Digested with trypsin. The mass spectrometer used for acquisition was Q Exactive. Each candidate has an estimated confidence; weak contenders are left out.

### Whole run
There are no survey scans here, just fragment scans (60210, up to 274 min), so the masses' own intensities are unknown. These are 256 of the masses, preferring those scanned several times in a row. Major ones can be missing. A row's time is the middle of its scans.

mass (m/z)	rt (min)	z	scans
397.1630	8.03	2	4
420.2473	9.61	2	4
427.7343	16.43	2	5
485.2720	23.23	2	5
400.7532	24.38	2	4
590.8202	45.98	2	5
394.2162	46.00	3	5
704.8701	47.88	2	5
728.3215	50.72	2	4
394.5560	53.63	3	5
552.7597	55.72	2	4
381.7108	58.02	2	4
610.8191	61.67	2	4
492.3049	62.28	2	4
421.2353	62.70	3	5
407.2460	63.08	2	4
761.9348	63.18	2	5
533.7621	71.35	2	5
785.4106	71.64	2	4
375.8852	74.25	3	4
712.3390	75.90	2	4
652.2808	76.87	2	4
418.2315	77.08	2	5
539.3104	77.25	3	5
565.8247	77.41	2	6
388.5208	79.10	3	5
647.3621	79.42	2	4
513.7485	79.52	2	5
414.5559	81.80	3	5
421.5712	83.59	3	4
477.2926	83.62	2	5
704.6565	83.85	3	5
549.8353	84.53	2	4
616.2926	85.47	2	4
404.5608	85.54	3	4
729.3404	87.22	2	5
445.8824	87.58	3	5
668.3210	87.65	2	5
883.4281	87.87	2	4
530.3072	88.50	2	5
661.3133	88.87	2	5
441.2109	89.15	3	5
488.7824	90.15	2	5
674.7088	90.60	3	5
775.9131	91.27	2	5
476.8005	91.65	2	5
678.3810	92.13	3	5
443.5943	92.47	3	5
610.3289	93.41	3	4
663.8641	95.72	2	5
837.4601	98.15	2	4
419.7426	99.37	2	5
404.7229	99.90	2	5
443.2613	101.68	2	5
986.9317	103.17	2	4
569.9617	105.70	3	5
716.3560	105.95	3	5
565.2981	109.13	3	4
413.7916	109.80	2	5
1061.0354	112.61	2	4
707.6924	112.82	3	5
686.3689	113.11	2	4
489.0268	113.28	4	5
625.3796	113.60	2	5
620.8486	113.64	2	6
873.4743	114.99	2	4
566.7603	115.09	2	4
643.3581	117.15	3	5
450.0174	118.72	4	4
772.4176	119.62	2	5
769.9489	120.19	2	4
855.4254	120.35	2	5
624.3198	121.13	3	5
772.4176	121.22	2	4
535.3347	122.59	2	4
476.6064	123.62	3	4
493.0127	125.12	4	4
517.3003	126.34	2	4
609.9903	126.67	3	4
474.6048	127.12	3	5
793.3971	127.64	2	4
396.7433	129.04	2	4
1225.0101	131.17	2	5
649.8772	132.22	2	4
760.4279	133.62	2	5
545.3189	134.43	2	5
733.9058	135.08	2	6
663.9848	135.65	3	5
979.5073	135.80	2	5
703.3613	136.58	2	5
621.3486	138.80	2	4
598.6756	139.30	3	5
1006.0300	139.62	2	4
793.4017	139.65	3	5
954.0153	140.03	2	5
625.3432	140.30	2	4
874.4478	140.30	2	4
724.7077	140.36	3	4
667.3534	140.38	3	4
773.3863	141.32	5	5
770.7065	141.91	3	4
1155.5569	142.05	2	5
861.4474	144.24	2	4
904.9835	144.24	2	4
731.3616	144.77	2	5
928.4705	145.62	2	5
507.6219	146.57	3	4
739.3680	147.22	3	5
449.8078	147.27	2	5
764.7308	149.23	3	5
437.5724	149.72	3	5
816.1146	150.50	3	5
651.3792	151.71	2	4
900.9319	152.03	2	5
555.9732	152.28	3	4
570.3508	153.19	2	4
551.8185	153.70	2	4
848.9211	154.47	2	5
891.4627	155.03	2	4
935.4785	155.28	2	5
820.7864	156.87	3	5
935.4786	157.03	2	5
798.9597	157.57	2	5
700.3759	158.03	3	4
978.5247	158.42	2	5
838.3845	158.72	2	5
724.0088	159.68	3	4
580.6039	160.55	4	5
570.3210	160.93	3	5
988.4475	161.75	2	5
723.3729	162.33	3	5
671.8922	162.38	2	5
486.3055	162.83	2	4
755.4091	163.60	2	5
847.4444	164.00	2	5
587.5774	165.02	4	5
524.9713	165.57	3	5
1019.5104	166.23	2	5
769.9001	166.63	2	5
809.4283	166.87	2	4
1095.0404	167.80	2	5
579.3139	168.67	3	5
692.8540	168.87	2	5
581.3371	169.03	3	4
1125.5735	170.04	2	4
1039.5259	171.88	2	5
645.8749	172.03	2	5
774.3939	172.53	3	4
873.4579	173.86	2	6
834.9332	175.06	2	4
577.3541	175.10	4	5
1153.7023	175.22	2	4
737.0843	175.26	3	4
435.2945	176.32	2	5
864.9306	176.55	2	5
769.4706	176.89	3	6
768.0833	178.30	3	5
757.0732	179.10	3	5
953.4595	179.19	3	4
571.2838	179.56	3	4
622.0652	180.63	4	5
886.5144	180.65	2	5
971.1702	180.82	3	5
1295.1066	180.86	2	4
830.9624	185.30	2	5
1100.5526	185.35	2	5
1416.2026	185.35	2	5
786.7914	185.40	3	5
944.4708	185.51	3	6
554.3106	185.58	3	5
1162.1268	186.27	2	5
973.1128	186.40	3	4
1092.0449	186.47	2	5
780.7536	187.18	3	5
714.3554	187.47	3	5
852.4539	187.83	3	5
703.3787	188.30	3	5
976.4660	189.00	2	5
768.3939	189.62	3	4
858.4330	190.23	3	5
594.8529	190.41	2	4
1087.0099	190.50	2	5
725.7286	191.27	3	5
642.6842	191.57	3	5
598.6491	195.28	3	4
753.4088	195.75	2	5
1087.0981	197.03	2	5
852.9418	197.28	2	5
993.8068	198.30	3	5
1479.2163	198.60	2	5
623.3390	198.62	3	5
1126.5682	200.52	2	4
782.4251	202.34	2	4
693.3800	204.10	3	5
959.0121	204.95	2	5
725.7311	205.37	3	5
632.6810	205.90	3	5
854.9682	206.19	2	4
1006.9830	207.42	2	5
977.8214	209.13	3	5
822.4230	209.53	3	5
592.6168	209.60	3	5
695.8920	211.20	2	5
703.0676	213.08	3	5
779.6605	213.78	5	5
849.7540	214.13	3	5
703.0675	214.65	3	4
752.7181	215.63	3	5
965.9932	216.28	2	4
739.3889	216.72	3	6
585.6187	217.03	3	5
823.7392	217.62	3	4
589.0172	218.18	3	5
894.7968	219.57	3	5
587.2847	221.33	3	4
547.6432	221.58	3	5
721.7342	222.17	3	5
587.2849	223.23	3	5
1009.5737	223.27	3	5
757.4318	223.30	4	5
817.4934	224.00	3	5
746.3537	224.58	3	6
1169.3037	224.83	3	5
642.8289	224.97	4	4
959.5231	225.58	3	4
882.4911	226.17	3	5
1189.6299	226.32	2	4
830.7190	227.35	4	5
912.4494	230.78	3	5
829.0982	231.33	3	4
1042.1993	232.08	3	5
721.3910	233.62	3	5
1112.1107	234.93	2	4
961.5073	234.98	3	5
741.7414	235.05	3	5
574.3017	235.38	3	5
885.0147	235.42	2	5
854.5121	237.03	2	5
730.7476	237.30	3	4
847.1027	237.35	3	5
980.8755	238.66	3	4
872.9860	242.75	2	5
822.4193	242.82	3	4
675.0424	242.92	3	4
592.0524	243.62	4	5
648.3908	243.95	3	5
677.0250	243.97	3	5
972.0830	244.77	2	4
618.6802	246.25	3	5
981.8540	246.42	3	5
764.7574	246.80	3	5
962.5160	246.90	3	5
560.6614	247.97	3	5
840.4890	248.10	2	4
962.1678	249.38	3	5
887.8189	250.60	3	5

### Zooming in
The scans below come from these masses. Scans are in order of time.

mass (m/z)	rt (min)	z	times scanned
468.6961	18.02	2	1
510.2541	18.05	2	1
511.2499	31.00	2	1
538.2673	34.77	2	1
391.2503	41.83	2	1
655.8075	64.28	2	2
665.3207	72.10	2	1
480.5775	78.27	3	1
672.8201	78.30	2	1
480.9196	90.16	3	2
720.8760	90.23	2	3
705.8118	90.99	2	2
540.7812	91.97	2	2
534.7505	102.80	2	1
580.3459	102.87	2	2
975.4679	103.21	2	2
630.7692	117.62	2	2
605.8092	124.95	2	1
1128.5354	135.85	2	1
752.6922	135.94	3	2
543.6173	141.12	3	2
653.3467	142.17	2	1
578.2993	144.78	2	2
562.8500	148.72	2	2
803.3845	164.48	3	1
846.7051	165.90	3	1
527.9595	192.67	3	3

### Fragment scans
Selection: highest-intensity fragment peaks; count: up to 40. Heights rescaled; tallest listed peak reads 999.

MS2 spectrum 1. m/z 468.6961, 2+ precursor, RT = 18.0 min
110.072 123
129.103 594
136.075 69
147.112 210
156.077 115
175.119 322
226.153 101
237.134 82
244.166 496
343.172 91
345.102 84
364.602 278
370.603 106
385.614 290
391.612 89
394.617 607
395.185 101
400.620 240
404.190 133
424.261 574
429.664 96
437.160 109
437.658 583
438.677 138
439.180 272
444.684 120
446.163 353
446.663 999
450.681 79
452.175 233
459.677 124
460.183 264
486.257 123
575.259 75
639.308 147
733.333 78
Leading candidate: no peptide assigned

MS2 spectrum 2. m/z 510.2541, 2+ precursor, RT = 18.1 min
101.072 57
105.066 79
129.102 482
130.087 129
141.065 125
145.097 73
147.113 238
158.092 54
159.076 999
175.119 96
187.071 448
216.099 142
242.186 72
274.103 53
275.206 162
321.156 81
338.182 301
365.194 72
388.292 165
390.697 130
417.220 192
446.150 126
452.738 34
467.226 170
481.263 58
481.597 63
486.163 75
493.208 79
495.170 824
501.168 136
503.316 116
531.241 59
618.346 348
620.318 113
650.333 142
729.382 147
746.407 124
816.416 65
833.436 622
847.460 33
Leading candidate: DASQDDLKK
Confidence in the match: 0.99
Other contenders: n/a
Peak labels: Imm-Q = 101.072, y1-H2O = 129.102, y1-NH3 = 130.087, y1 = 147.113, a2 = 159.076, b2 = 187.071, SQ internal = 216.099, LK internal = 242.186, b3 = 274.103, y2 = 275.206, y6-NH3^2 = 365.194, y3 = 388.292, y7^2 = 417.220, SQDD internal = 446.150, y8^2 = 452.738, y4 = 503.316, y5 = 618.346, y6-NH3 = 729.382, y6 = 746.407, y7-NH3 = 816.416, y7 = 833.436

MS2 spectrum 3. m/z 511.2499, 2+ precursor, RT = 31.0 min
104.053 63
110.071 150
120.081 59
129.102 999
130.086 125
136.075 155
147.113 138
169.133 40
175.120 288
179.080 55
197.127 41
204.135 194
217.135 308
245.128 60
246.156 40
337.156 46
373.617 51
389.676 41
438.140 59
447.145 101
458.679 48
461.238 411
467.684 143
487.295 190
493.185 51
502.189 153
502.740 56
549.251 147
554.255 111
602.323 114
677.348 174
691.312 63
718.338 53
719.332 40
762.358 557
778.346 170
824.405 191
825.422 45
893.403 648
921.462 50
Leading candidate: KMC(+57.02)DQLAR
Confidence in the match: 0.99
Other contenders: n/a
Peak labels: Imm-M = 104.053, y1 = 175.120, y2 = 246.156, y4 = 487.295, prec-NH3^2 = 502.740, y5 = 602.323, y6 = 762.358, y7 = 893.403

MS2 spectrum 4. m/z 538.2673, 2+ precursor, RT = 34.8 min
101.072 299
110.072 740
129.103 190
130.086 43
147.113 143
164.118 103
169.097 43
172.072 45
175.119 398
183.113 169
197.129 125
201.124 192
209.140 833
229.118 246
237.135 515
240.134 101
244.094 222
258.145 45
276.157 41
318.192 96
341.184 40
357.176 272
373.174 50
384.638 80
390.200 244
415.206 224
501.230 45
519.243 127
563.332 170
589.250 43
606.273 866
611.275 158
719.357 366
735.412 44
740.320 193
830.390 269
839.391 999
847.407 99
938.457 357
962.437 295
Leading candidate: LDQISENEK
Confidence in the match: 0.99
Other contenders: n/a
Peak labels: Imm-Q = 101.072, y1-H2O = 129.103, y1-NH3 = 130.086, y1 = 147.113, a2 = 201.124, b2 = 229.118, y2-H2O = 258.145, y2 = 276.157, b3 = 357.176, y3-NH3 = 373.174, y3 = 390.200, y7-H2O^2 = 415.206, y4-H2O = 501.230, y4 = 519.243, y5-NH3 = 589.250, y5 = 606.273, y6 = 719.357, y7-NH3 = 830.390, y7 = 847.407, y8 = 962.437

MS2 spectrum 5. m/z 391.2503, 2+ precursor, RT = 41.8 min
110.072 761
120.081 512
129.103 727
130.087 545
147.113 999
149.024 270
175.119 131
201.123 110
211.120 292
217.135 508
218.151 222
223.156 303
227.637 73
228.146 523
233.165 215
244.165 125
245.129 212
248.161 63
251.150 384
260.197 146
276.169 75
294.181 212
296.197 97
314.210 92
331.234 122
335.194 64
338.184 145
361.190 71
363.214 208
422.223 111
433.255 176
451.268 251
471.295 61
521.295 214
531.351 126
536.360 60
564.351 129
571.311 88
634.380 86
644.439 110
Leading candidate: HLSILAK
Confidence in the match: 0.99
Other contenders: n/a
Peak labels: Imm-H = 110.072, y1-H2O = 129.103, y1-NH3 = 130.087, y1 = 147.113, y2-NH3 = 201.123, b4-H2O^2 = 217.135, y2 = 218.151, a2 = 223.156, b2 = 251.150, y3-NH3 = 314.210, y3 = 331.234, b3 = 338.184, b4-H2O = 433.255, b4 = 451.268, y5 = 531.351, a5 = 536.360, b5 = 564.351, y6 = 644.439

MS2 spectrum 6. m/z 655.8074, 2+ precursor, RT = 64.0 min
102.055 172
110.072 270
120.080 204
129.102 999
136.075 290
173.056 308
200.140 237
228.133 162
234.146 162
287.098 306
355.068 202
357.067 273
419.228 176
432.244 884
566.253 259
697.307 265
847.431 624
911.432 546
Leading candidate: GDNITLMM(+15.99)NTGK
Confidence in the match: 0.80
Other contenders: GDNITLM(+15.99)MNTGK 0.15
Peak labels (top candidate): y1-H2O = 129.102, b2 = 173.056, b3 = 287.098, y4 = 419.228, y5 = 566.253, y6 = 697.307, y8-CH4SO = 847.431, y8 = 911.432

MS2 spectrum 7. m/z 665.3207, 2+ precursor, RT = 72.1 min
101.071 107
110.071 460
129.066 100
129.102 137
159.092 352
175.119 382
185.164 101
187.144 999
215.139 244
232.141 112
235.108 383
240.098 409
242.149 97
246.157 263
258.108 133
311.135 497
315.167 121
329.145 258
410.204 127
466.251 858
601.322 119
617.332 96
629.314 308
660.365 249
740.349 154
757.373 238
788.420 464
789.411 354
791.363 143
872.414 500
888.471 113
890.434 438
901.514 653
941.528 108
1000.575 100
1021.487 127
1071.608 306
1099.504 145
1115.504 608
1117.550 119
Leading candidate: TLGWDQYPHGR
Confidence in the match: 0.99
Other contenders: n/a
Peak labels: Imm-Q = 101.071, Imm-H = 110.071, Imm-W = 159.092, y1 = 175.119, a2 = 187.144, b2 = 215.139, y2 = 232.141, y5^2 = 315.167, y4 = 466.251, y5 = 629.314, y6-NH3 = 740.349, y6 = 757.373, y7 = 872.414, y9 = 1115.504
Likely also present: EQAVIQEATIAR, 2+, precursor 664.86. Ions: y2 = 246.157, b2 = 258.108, b3 = 329.145, y6 = 660.365, y8 = 901.514, y9 = 1000.575

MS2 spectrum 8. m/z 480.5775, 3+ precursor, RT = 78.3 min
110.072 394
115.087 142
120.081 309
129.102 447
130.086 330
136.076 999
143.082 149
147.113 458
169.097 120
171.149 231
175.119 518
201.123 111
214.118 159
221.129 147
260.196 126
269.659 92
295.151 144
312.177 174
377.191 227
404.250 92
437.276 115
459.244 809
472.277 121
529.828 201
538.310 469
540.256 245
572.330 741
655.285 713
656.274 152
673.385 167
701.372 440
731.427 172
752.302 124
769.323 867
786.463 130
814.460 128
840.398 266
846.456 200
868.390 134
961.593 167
Leading candidate: RGYYDNVIFHR
Confidence in the match: 0.70
Other contenders: RGYYDNVLFHR 0.25
Peak labels (top candidate): Imm-H = 110.072, Imm-F = 120.081, Imm-Y = 136.076, y1 = 175.119, NV internal = 214.118, y2-NH3 = 295.151, y2 = 312.177, b3 = 377.191, y3 = 459.244, b4 = 540.256, y4 = 572.330, b5 = 655.285, b6-NH3 = 752.302, b6 = 769.323, a7 = 840.398, b7 = 868.390

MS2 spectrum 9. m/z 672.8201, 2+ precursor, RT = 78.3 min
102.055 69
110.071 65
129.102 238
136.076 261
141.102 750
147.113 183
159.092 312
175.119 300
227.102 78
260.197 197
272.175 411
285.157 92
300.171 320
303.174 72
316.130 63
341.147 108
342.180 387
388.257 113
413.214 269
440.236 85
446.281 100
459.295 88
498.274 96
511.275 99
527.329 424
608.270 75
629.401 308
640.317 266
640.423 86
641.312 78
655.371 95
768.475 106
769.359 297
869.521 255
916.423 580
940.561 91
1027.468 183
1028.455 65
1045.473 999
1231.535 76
Leading candidate: IWEFEEAHQR
Confidence in the match: 0.99
Other contenders: n/a
Peak labels: Imm-E = 102.055, Imm-H = 110.071, Imm-W = 159.092, y1 = 175.119, a2 = 272.175, b2 = 300.171, y2 = 303.174, WE internal = 316.130, y3 = 440.236, y4 = 511.275, y5 = 640.317, y6 = 769.359, y7 = 916.423, y8-H2O = 1027.468, y8-NH3 = 1028.455, y8 = 1045.473

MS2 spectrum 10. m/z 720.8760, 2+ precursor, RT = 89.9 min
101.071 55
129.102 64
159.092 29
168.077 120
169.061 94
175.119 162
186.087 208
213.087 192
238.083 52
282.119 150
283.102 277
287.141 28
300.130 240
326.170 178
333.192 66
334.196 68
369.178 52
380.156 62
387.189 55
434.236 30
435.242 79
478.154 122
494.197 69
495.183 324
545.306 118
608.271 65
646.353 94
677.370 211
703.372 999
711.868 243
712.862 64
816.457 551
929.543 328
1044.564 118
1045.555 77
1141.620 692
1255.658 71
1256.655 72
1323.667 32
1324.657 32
Leading candidate: QGNPDLIGTGALER
Confidence in the match: 0.99
Other contenders: n/a
Peak labels: a1 = 101.071, b2-H2O = 168.077, b2-NH3 = 169.061, y1 = 175.119, b2 = 186.087, PD internal = 213.087, b3-H2O = 282.119, b3-NH3 = 283.102, b3 = 300.130, PDL internal = 326.170, b4-NH3 = 380.156, b5-H2O = 494.197, b5-NH3 = 495.183, y5 = 545.306, b6-NH3 = 608.271, y6 = 646.353, y7 = 703.372, prec-H2O^2 = 711.868, y8 = 816.457, y9 = 929.543, y10 = 1044.564, y11 = 1141.620, y12 = 1255.658, y12 M+1 = 1256.655

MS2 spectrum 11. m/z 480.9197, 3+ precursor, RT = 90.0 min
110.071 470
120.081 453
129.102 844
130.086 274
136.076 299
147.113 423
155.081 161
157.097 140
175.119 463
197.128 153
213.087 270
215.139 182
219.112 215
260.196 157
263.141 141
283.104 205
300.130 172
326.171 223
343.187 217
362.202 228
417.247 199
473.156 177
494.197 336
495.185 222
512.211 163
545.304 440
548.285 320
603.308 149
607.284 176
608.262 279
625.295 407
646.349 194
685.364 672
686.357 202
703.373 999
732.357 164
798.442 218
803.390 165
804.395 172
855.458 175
The same neutral mass as scan 10, in a different charge state and at about the same time. Shared peaks include that scan's b3, y1, y5, y6 and y7.
Leading candidate: QGNPDLIGTGALER
Confidence in the match: 0.99
Other contenders: n/a
Peak labels: y1 = 175.119, PD internal = 213.087, b3-NH3 = 283.104, b3 = 300.130, PDL internal = 326.171, y7-H2O^2 = 343.187, y3 = 417.247, b5-H2O = 494.197, b5-NH3 = 495.185, b5 = 512.211, y5 = 545.304, b6-H2O = 607.284, b6-NH3 = 608.262, b6 = 625.295, y6 = 646.349, y7-H2O = 685.364, y7 = 703.373, y8-H2O = 798.442

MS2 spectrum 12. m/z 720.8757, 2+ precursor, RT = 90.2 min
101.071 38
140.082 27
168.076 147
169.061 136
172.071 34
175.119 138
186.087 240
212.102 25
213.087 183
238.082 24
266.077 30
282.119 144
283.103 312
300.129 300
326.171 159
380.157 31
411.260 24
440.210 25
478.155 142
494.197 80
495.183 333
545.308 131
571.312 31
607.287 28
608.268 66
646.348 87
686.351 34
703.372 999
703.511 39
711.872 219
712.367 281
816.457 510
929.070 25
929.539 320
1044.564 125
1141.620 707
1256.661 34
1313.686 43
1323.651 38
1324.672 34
Same neutral mass as scan 11, at another charge and at about the same time. The peaks in common include that scan's b3, y1, y5, y6 and y7.
Leading candidate: QGNPDLIGTGALER
Confidence in the match: 0.99
Other contenders: n/a
Peak labels: a1 = 101.071, b2-H2O = 168.076, b2-NH3 = 169.061, GN internal = 172.071, y1 = 175.119, b2 = 186.087, NP internal = 212.102, PD internal = 213.087, b3-H2O = 282.119, b3-NH3 = 283.103, b3 = 300.129, PDL internal = 326.171, b4-NH3 = 380.157, NPDL internal = 440.210, b5-H2O = 494.197, b5-NH3 = 495.183, y5 = 545.308, y11^2 = 571.312, b6-H2O = 607.287, b6-NH3 = 608.268, y6 = 646.348, y7-NH3 = 686.351, y7 = 703.372, prec-H2O^2 = 711.872, prec-NH3^2 = 712.367, y8 = 816.457, y9 = 929.539, y10 = 1044.564, y11 = 1141.620

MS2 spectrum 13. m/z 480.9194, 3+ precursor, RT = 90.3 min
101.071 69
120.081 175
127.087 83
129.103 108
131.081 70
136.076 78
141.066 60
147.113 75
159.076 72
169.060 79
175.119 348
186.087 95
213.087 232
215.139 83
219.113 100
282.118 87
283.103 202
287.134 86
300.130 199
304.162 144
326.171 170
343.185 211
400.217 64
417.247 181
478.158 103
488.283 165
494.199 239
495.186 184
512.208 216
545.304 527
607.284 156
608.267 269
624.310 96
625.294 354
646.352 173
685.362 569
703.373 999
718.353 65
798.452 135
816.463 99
The same neutral mass as scan 12, at another charge and at about the same time. The peaks in common include scan 12's b2, b3, y1, y5, y6, y7 and y8.
Leading candidate: QGNPDLIGTGALER
Confidence in the match: 0.99
Other contenders: n/a
Peak labels: a1 = 101.071, GT-CO internal = 131.081, GT-H2O internal = 141.066, GT internal = 159.076, b2-NH3 = 169.060, y1 = 175.119, b2 = 186.087, PD internal = 213.087, b3-H2O = 282.118, b3-NH3 = 283.103, y2-NH3 = 287.134, b3 = 300.130, y2 = 304.162, PDL internal = 326.171, y7-H2O^2 = 343.185, y3-NH3 = 400.217, y3 = 417.247, y4 = 488.283, b5-H2O = 494.199, b5-NH3 = 495.186, b5 = 512.208, y5 = 545.304, b6-H2O = 607.284, b6-NH3 = 608.267, b6 = 625.294, y6 = 646.352, y7-H2O = 685.362, y7 = 703.373, y8-H2O = 798.452, y8 = 816.463

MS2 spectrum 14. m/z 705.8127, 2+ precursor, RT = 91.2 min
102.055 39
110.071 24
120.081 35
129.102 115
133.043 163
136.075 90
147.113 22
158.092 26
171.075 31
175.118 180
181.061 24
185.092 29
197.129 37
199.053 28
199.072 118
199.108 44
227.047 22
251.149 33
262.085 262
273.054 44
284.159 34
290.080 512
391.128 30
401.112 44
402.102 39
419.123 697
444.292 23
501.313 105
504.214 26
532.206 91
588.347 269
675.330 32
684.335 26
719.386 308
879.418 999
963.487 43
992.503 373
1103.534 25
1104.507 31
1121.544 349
Leading candidate: C(+57.02)EEIC(+57.02)MSGGLVR
Confidence in the match: 0.99
Other contenders: n/a
Peak labels: Imm-E = 102.055, a1 = 133.043, y1-NH3 = 158.092, y1 = 175.118, a2 = 262.085, b2 = 290.080, a3 = 391.128, b3-H2O = 401.112, b3 = 419.123, y4 = 444.292, y5 = 501.313, a4 = 504.214, b4 = 532.206, y6 = 588.347, y7 = 719.386, y8 = 879.418, y9 = 992.503, y10-H2O = 1103.534, y10-NH3 = 1104.507, y10 = 1121.544

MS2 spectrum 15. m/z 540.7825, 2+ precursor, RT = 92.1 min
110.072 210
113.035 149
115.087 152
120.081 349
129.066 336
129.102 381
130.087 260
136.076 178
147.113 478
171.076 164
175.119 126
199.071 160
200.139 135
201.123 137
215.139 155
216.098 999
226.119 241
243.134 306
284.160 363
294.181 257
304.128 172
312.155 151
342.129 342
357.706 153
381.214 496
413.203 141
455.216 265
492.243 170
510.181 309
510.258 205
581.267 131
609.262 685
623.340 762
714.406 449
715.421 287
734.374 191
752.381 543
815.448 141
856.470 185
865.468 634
Leading candidate: TNLELESFK
Confidence in the match: 0.99
Other contenders: n/a
Peak labels: Imm-F = 120.081, y1-H2O = 129.102, y1-NH3 = 130.087, y1 = 147.113, b2-NH3 = 199.071, LE-CO internal = 215.139, b2 = 216.098, LE internal = 243.134, y2 = 294.181, b3-NH3 = 312.155, y3 = 381.214, y4-H2O = 492.243, y4 = 510.258, y5 = 623.340, y6-H2O = 734.374, y6 = 752.381, y7 = 865.468

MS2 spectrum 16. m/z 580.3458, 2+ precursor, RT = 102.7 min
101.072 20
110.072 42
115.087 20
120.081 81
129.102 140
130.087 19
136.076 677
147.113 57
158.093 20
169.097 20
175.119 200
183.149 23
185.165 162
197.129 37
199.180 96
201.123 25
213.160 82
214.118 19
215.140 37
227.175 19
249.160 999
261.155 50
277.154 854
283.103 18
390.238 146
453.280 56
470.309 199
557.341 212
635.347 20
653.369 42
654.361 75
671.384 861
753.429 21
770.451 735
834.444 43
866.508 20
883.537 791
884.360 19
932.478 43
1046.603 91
Leading candidate: LYIVNSPVVR
Confidence in the match: 0.75
Other contenders: none of these 0.25
Peak labels: Imm-Y = 136.076, y1-NH3 = 158.093, y1 = 175.119, IV-CO internal = 185.165, PV internal = 197.129, IV internal = 213.160, VN internal = 214.118, a2 = 249.160, b2 = 277.154, b3 = 390.238, y4-NH3 = 453.280, y4 = 470.309, y5 = 557.341, y6-H2O = 653.369, y6-NH3 = 654.361, y6 = 671.384, y7-NH3 = 753.429, y7 = 770.451, y8-NH3 = 866.508, y8 = 883.537, y9 = 1046.603

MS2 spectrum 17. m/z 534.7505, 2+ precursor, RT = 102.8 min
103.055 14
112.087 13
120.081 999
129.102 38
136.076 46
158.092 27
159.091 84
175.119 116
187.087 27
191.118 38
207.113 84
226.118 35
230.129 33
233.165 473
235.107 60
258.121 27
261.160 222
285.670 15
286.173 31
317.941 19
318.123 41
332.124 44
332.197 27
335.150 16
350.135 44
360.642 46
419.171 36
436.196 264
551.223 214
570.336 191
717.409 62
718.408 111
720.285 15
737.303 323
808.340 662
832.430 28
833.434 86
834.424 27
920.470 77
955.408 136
Leading candidate: LFAWDTC(+57.02)R
Confidence in the match: 0.99
Other contenders: n/a
Peak labels: Imm-R-NH3 = 112.087, Imm-F = 120.081, y1-NH3 = 158.092, Imm-W = 159.091, y1 = 175.119, a2 = 233.165, b2 = 261.160, y2-NH3 = 318.123, b3 = 332.197, y2 = 335.150, y5-NH3^2 = 360.642, y3-NH3 = 419.171, y3 = 436.196, y4 = 551.223, y5 = 737.303, y6 = 808.340, y7 = 955.408
Likely also present: FSDFPQLGR, 2+, precursor 533.77. Ions: b2 = 235.107, b3 = 350.135, y5 = 570.336, y6 = 717.409, y7 = 832.430

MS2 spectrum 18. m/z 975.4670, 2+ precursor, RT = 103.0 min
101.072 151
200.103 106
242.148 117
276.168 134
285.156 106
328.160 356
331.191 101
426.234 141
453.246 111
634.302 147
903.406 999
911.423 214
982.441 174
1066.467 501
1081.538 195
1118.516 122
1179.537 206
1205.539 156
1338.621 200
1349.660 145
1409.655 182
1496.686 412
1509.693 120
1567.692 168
Leading candidate: AQQIC(+57.02)AVLYPGDATEEGK
Confidence in the match: 0.90
Other contenders: n/a
Peak labels: Imm-Q = 101.072, b2 = 200.103, QI internal = 242.148, b3 = 328.160, y6 = 634.302, y9 = 903.406, y10 = 1066.467, y11 = 1179.537, y13 = 1349.660, y14 = 1509.693

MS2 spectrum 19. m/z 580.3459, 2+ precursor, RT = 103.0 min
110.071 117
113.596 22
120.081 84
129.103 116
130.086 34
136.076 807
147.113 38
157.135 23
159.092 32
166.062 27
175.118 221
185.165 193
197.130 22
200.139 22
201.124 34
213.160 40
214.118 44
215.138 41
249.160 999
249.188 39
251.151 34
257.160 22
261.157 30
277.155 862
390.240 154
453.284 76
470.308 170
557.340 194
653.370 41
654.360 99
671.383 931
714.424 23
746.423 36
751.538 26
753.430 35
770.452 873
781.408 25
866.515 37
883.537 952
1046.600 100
Leading candidate: LYIVNSPVVR
Confidence in the match: 0.75
Other contenders: none of these 0.25
Peak labels: Imm-Y = 136.076, y1 = 175.118, IV-CO internal = 185.165, PV internal = 197.130, IV internal = 213.160, VN internal = 214.118, a2 = 249.160, y2-NH3 = 257.160, b2 = 277.155, b3 = 390.240, y4-NH3 = 453.284, y4 = 470.308, y5 = 557.340, y6-H2O = 653.370, y6-NH3 = 654.360, y6 = 671.383, y7-NH3 = 753.430, y7 = 770.452, y8-NH3 = 866.515, y8 = 883.537, y9 = 1046.600

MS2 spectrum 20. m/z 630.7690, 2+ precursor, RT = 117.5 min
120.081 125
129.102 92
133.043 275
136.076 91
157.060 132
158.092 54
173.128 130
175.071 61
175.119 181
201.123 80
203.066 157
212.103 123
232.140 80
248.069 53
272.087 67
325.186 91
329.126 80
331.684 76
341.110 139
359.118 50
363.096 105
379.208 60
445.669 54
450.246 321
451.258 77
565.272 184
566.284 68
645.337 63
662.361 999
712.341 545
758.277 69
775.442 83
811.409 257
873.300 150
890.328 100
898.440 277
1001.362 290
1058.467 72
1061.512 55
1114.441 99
Leading candidate: SDC(+57.02)SVFDAFGR
Confidence in the match: 0.99
Other contenders: n/a
Peak labels: Imm-F = 120.081, Imm-C(cam) = 133.043, y1-NH3 = 158.092, a2 = 175.071, y1 = 175.119, b2 = 203.066, y2 = 232.140, C(+57.02)S internal = 248.069, b3 = 363.096, y3 = 379.208, y4 = 450.246, y5 = 565.272, y6 = 712.341, y7 = 811.409, y8 = 898.440, y9 = 1058.467
Likely also present: SGMSHEEDQLIPNLYR, 3+, precursor 630.30. Ions: y5 = 662.361, b7 = 758.277, y6 = 775.442, b8 = 873.300, b9 = 1001.362, b10 = 1114.441

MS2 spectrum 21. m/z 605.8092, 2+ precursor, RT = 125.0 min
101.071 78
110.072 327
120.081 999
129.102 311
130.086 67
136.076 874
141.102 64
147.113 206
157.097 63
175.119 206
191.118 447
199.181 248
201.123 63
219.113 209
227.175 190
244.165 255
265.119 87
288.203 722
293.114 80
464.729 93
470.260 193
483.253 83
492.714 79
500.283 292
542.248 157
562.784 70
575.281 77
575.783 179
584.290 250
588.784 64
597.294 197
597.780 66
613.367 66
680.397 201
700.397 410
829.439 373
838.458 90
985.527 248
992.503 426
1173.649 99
Leading candidate: AFYESLPDLR
Confidence in the match: 0.99
Other contenders: n/a
Peak labels: Imm-F = 120.081, Imm-Y = 136.076, y1 = 175.119, a2 = 191.118, SL internal = 201.123, b2 = 219.113, YE-CO internal = 265.119, y2 = 288.203, YE internal = 293.114, y4-NH3 = 483.253, y4 = 500.283, prec-NH3^2 = 597.294, y5 = 613.367, y6 = 700.397, y7 = 829.439, y8 = 992.503

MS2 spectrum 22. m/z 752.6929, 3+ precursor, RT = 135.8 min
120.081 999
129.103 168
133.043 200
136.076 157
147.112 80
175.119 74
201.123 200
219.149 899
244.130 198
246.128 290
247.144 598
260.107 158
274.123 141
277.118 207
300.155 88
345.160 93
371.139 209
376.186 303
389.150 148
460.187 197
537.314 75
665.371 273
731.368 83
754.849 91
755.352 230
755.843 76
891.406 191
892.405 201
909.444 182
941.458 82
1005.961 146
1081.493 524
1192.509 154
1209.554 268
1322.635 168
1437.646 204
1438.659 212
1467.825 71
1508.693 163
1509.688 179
Leading candidate: VFEVC(+57.02)LADLQGDEDQAYRK
Confidence in the match: 0.99
Other contenders: n/a
Peak labels: Imm-F = 120.081, y1-H2O = 129.103, Imm-C(cam) = 133.043, Imm-Y = 136.076, y1 = 147.112, a2 = 219.149, C(+57.02)L-CO internal = 246.128, b2 = 247.144, VC(+57.02) internal = 260.107, C(+57.02)L internal = 274.123, FE internal = 277.118, LAD internal = 300.155, C(+57.02)LA internal = 345.160, EVC(+57.02)-H2O internal = 371.139, b3 = 376.186, EVC(+57.02) internal = 389.150, C(+57.02)LAD internal = 460.187, y4 = 537.314, y5 = 665.371, y13^2 = 754.849, y15^2 = 891.406, y7-NH3 = 892.405, y7 = 909.444, y9 = 1081.493, y10-NH3 = 1192.509, y10 = 1209.554, y11 = 1322.635, y12 = 1437.646, y12 M+1 = 1438.659, y13 = 1508.693, y13 M+1 = 1509.688

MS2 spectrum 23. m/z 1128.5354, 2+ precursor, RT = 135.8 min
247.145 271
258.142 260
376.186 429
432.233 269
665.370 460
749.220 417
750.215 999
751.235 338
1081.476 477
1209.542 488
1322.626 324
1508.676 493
The same neutral mass as scan 22, at another charge and at about the same time. Shared peaks include scan 22's b2, b3, y5, y9, y10, y11 and y13.
Leading candidate: VFEVC(+57.02)LADLQGDEDQAYRK
Confidence in the match: 0.90
Other contenders: n/a
Peak labels: b2 = 247.145, b3 = 376.186, y5 = 665.370, y9 = 1081.476, y10 = 1209.542, y11 = 1322.626, y13 = 1508.676

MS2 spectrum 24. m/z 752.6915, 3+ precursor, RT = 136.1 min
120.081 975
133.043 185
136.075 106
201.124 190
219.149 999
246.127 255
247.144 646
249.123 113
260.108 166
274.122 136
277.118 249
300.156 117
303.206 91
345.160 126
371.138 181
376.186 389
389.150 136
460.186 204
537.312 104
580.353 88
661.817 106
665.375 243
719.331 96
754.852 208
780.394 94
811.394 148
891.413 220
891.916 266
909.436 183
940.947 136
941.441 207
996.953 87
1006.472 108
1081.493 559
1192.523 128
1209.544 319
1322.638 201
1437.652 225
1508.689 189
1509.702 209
Same neutral mass as scan 23, at another charge and at about the same time. Recurring here: scan 23's b2, b3, y5, y9, y10, y11 and y13.
Leading candidate: VFEVC(+57.02)LADLQGDEDQAYRK
Confidence in the match: 0.99
Other contenders: n/a
Peak labels: Imm-F = 120.081, Imm-C(cam) = 133.043, Imm-Y = 136.075, a2 = 219.149, C(+57.02)L-CO internal = 246.127, b2 = 247.144, FE-CO internal = 249.123, VC(+57.02) internal = 260.108, C(+57.02)L internal = 274.122, FE internal = 277.118, LAD internal = 300.156, C(+57.02)LA internal = 345.160, EVC(+57.02)-H2O internal = 371.138, b3 = 376.186, EVC(+57.02) internal = 389.150, C(+57.02)LAD internal = 460.186, y4 = 537.312, y11^2 = 661.817, y5 = 665.375, y12^2 = 719.331, y13^2 = 754.852, y6 = 780.394, y14^2 = 811.394, y15^2 = 891.413, y15^2 M+1 = 891.916, y7 = 909.436, y16^2 = 940.947, y16^2 M+1 = 941.441, y17-NH3^2 = 996.953, y8-H2O = 1006.472, y9 = 1081.493, y10-NH3 = 1192.523, y10 = 1209.544, y11 = 1322.638, y12 = 1437.652, y13 = 1508.689, y13 M+1 = 1509.702

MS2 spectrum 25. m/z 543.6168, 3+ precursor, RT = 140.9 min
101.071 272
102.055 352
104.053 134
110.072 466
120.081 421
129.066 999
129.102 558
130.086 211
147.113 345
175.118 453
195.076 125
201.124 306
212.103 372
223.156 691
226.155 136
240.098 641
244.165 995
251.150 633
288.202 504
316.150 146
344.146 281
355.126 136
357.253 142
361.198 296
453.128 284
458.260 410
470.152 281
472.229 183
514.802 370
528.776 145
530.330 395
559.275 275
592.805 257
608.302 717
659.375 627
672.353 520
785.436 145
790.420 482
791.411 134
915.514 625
Leading candidate: EQDDLLSDLKDIPK
Confidence in the match: 0.90
Other contenders: n/a
Peak labels: Imm-Q = 101.071, a1 = 102.055, y1-H2O = 129.102, y1-NH3 = 130.086, y1 = 147.113, y2-H2O = 226.155, b2-H2O = 240.098, y2 = 244.165, LSD internal = 316.150, DDL internal = 344.146, b3-H2O = 355.126, y3 = 357.253, y8^2 = 458.260, b4-H2O = 470.152, y9^2 = 514.802, y8 = 915.514

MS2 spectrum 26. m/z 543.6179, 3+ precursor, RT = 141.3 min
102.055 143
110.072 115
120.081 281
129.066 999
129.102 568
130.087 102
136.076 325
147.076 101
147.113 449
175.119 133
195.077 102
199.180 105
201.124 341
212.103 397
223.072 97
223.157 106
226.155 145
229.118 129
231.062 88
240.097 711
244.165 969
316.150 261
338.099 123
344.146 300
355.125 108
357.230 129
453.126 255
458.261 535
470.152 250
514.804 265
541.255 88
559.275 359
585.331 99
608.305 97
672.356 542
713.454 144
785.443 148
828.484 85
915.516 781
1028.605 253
Same precursor as scan 25 and at about the same time. Shared peaks include that scan's y1, y2, y8, y8^2 and y9^2.
Leading candidate: EQDDLLSDLKDIPK
Confidence in the match: 0.90
Other contenders: n/a
Peak labels: a1 = 102.055, y1-H2O = 129.102, y1-NH3 = 130.087, y1 = 147.113, LS internal = 201.124, y2-H2O = 226.155, DL internal = 229.118, DD internal = 231.062, b2-H2O = 240.097, y2 = 244.165, LSD internal = 316.150, DDL internal = 344.146, b3-H2O = 355.125, y6^2 = 357.230, y8^2 = 458.261, b4-H2O = 470.152, y9^2 = 514.804, y6 = 713.454, y7 = 828.484, y8 = 915.516, y9 = 1028.605

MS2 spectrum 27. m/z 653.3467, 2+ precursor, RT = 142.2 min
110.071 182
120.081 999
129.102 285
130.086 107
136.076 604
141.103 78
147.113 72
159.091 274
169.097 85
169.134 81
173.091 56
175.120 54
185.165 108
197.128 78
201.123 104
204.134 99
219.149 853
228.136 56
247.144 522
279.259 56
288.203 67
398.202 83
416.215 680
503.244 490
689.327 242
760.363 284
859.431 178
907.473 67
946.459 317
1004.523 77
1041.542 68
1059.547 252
Leading candidate: FVLSVAWSPDGK
Confidence in the match: 0.99
Other contenders: n/a
Peak labels: Imm-F = 120.081, y1-H2O = 129.102, y1-NH3 = 130.086, y1 = 147.113, Imm-W = 159.091, LS internal = 201.123, y2 = 204.134, a2 = 219.149, b2 = 247.144, y4-H2O = 398.202, y4 = 416.215, y5 = 503.244, y6 = 689.327, y7 = 760.363, y8 = 859.431, y9 = 946.459, y10-H2O = 1041.542, y10 = 1059.547

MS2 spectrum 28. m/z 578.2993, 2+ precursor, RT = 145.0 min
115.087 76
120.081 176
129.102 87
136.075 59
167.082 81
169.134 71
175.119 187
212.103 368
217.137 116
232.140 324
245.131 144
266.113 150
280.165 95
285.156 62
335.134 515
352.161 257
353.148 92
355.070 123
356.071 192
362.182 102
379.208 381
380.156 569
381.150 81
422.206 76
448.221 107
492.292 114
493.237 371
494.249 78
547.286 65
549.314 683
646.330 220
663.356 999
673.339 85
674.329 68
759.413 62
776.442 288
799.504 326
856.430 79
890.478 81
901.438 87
Leading candidate: (-17.03)-QGPNLNGLFGR
Confidence in the match: 0.99
Other contenders: n/a
Peak labels: Imm-F = 120.081, y1 = 175.119, PN internal = 212.103, y2 = 232.140, b3 = 266.113, LNG internal = 285.156, a4 = 352.161, y3-NH3 = 362.182, y3 = 379.208, b4 = 380.156, y4 = 492.292, b5 = 493.237, y5 = 549.314, y6-NH3 = 646.330, y6 = 663.356, y7-NH3 = 759.413, y7 = 776.442, y8 = 890.478

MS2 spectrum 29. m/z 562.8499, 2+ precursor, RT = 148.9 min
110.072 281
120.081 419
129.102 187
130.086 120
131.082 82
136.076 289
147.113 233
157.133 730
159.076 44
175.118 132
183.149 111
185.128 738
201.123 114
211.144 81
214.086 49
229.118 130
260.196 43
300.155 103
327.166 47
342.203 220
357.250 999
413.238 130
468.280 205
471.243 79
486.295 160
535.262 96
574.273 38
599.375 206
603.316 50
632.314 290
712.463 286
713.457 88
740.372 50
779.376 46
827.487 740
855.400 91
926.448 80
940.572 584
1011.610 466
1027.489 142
Leading candidate: IAIDLLEPIK
Confidence in the match: 0.99
Other contenders: n/a
Peak labels: y1-H2O = 129.102, y1-NH3 = 130.086, y1 = 147.113, a2 = 157.133, PI-CO internal = 183.149, b2 = 185.128, ID-CO internal = 201.123, PI internal = 211.144, ID internal = 229.118, y2 = 260.196, AID internal = 300.155, IDL internal = 342.203, y3 = 357.250, b4 = 413.238, y4-H2O = 468.280, DLLE internal = 471.243, y4 = 486.295, y5 = 599.375, y6 = 712.463, y7 = 827.487, y8 = 940.572, y9 = 1011.610

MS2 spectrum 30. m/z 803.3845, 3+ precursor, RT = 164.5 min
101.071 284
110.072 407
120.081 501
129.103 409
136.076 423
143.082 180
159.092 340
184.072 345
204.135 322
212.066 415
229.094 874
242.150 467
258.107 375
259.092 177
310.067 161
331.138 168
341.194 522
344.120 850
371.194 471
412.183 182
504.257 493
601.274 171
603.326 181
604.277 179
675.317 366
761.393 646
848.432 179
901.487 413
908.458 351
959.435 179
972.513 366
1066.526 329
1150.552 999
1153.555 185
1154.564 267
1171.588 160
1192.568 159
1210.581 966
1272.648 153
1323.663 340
Leading candidate: NNDLEELQELGSGTFGTVYHGK
Confidence in the match: 0.99
Other contenders: n/a
Peak labels: Imm-Q = 101.071, Imm-H = 110.072, Imm-F = 120.081, y1-H2O = 129.103, Imm-Y = 136.076, y2 = 204.135, b2-NH3 = 212.066, b2 = 229.094, LQ internal = 242.150, QE internal = 258.107, EE internal = 259.092, y3 = 341.194, b3 = 344.120, ELQ internal = 371.194, y4 = 504.257, y5 = 603.326, y7 = 761.393, y8 = 908.458, y10 = 1066.526, y11 = 1153.555, y12-H2O = 1192.568, y12 = 1210.581, y13 = 1323.663

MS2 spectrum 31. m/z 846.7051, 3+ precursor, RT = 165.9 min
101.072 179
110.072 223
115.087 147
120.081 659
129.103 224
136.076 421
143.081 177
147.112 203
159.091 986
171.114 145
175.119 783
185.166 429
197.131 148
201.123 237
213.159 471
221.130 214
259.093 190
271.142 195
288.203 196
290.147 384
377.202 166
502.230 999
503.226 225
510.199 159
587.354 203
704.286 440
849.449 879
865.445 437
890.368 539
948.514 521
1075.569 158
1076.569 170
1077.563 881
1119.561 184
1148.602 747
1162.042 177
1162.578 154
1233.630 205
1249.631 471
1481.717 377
Leading candidate: (+43.01)-VQEVPHEGPMC(+57.02)DLLWSDPDDR
Confidence in the match: 0.40
Other contenders: none of these 0.60
Peak labels: Imm-Q = 101.072, Imm-H = 110.072, a1 = 115.087, b1 = 143.081, Imm-W = 159.091, y1 = 175.119, b2 = 271.142, y2 = 290.147, y4 = 502.230, y6 = 704.286, y7 = 890.368

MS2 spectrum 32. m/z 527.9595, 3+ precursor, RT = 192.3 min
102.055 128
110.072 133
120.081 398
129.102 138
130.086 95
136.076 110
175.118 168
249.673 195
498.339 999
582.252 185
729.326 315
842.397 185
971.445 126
Leading candidate: DTDHLFLELPLLR
Confidence in the match: 0.99
Other contenders: n/a
Peak labels: Imm-E = 102.055, Imm-H = 110.072, Imm-F = 120.081, y1 = 175.118, y4^2 = 249.673, y4 = 498.339, b5 = 582.252, b7 = 842.397, b8 = 971.445

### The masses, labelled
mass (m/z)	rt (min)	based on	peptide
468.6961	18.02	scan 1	unknown
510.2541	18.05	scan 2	DASQDDLKK
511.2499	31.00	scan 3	KMC(+57.02)DQLAR
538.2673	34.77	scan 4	LDQISENEK
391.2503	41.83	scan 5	HLSILAK
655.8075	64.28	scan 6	GDNITLMM(+15.99)NTGK (site uncertain)
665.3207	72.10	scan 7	TLGWDQYPHGR
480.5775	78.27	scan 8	RGYYDNVIFHR (I or L uncertain)
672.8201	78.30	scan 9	IWEFEEAHQR
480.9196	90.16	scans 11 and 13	QGNPDLIGTGALER
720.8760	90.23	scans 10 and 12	QGNPDLIGTGALER
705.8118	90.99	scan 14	C(+57.02)EEIC(+57.02)MSGGLVR
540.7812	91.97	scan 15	TNLELESFK
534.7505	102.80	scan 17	LFAWDTC(+57.02)R
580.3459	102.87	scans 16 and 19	LYIVNSPVVR (uncertain)
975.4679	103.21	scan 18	AQQIC(+57.02)AVLYPGDATEEGK
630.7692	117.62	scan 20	SDC(+57.02)SVFDAFGR
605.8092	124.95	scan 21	AFYESLPDLR
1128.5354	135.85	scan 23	VFEVC(+57.02)LADLQGDEDQAYRK
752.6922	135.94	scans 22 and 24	VFEVC(+57.02)LADLQGDEDQAYRK
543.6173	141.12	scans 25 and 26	EQDDLLSDLKDIPK
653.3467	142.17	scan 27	FVLSVAWSPDGK
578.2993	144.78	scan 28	(-17.03)-QGPNLNGLFGR
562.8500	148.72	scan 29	IAIDLLEPIK
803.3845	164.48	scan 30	NNDLEELQELGSGTFGTVYHGK
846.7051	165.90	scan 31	(+43.01)-VQEVPHEGPMC(+57.02)DLLWSDPDDR (only a guess)
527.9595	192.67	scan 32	DTDHLFLELPLLR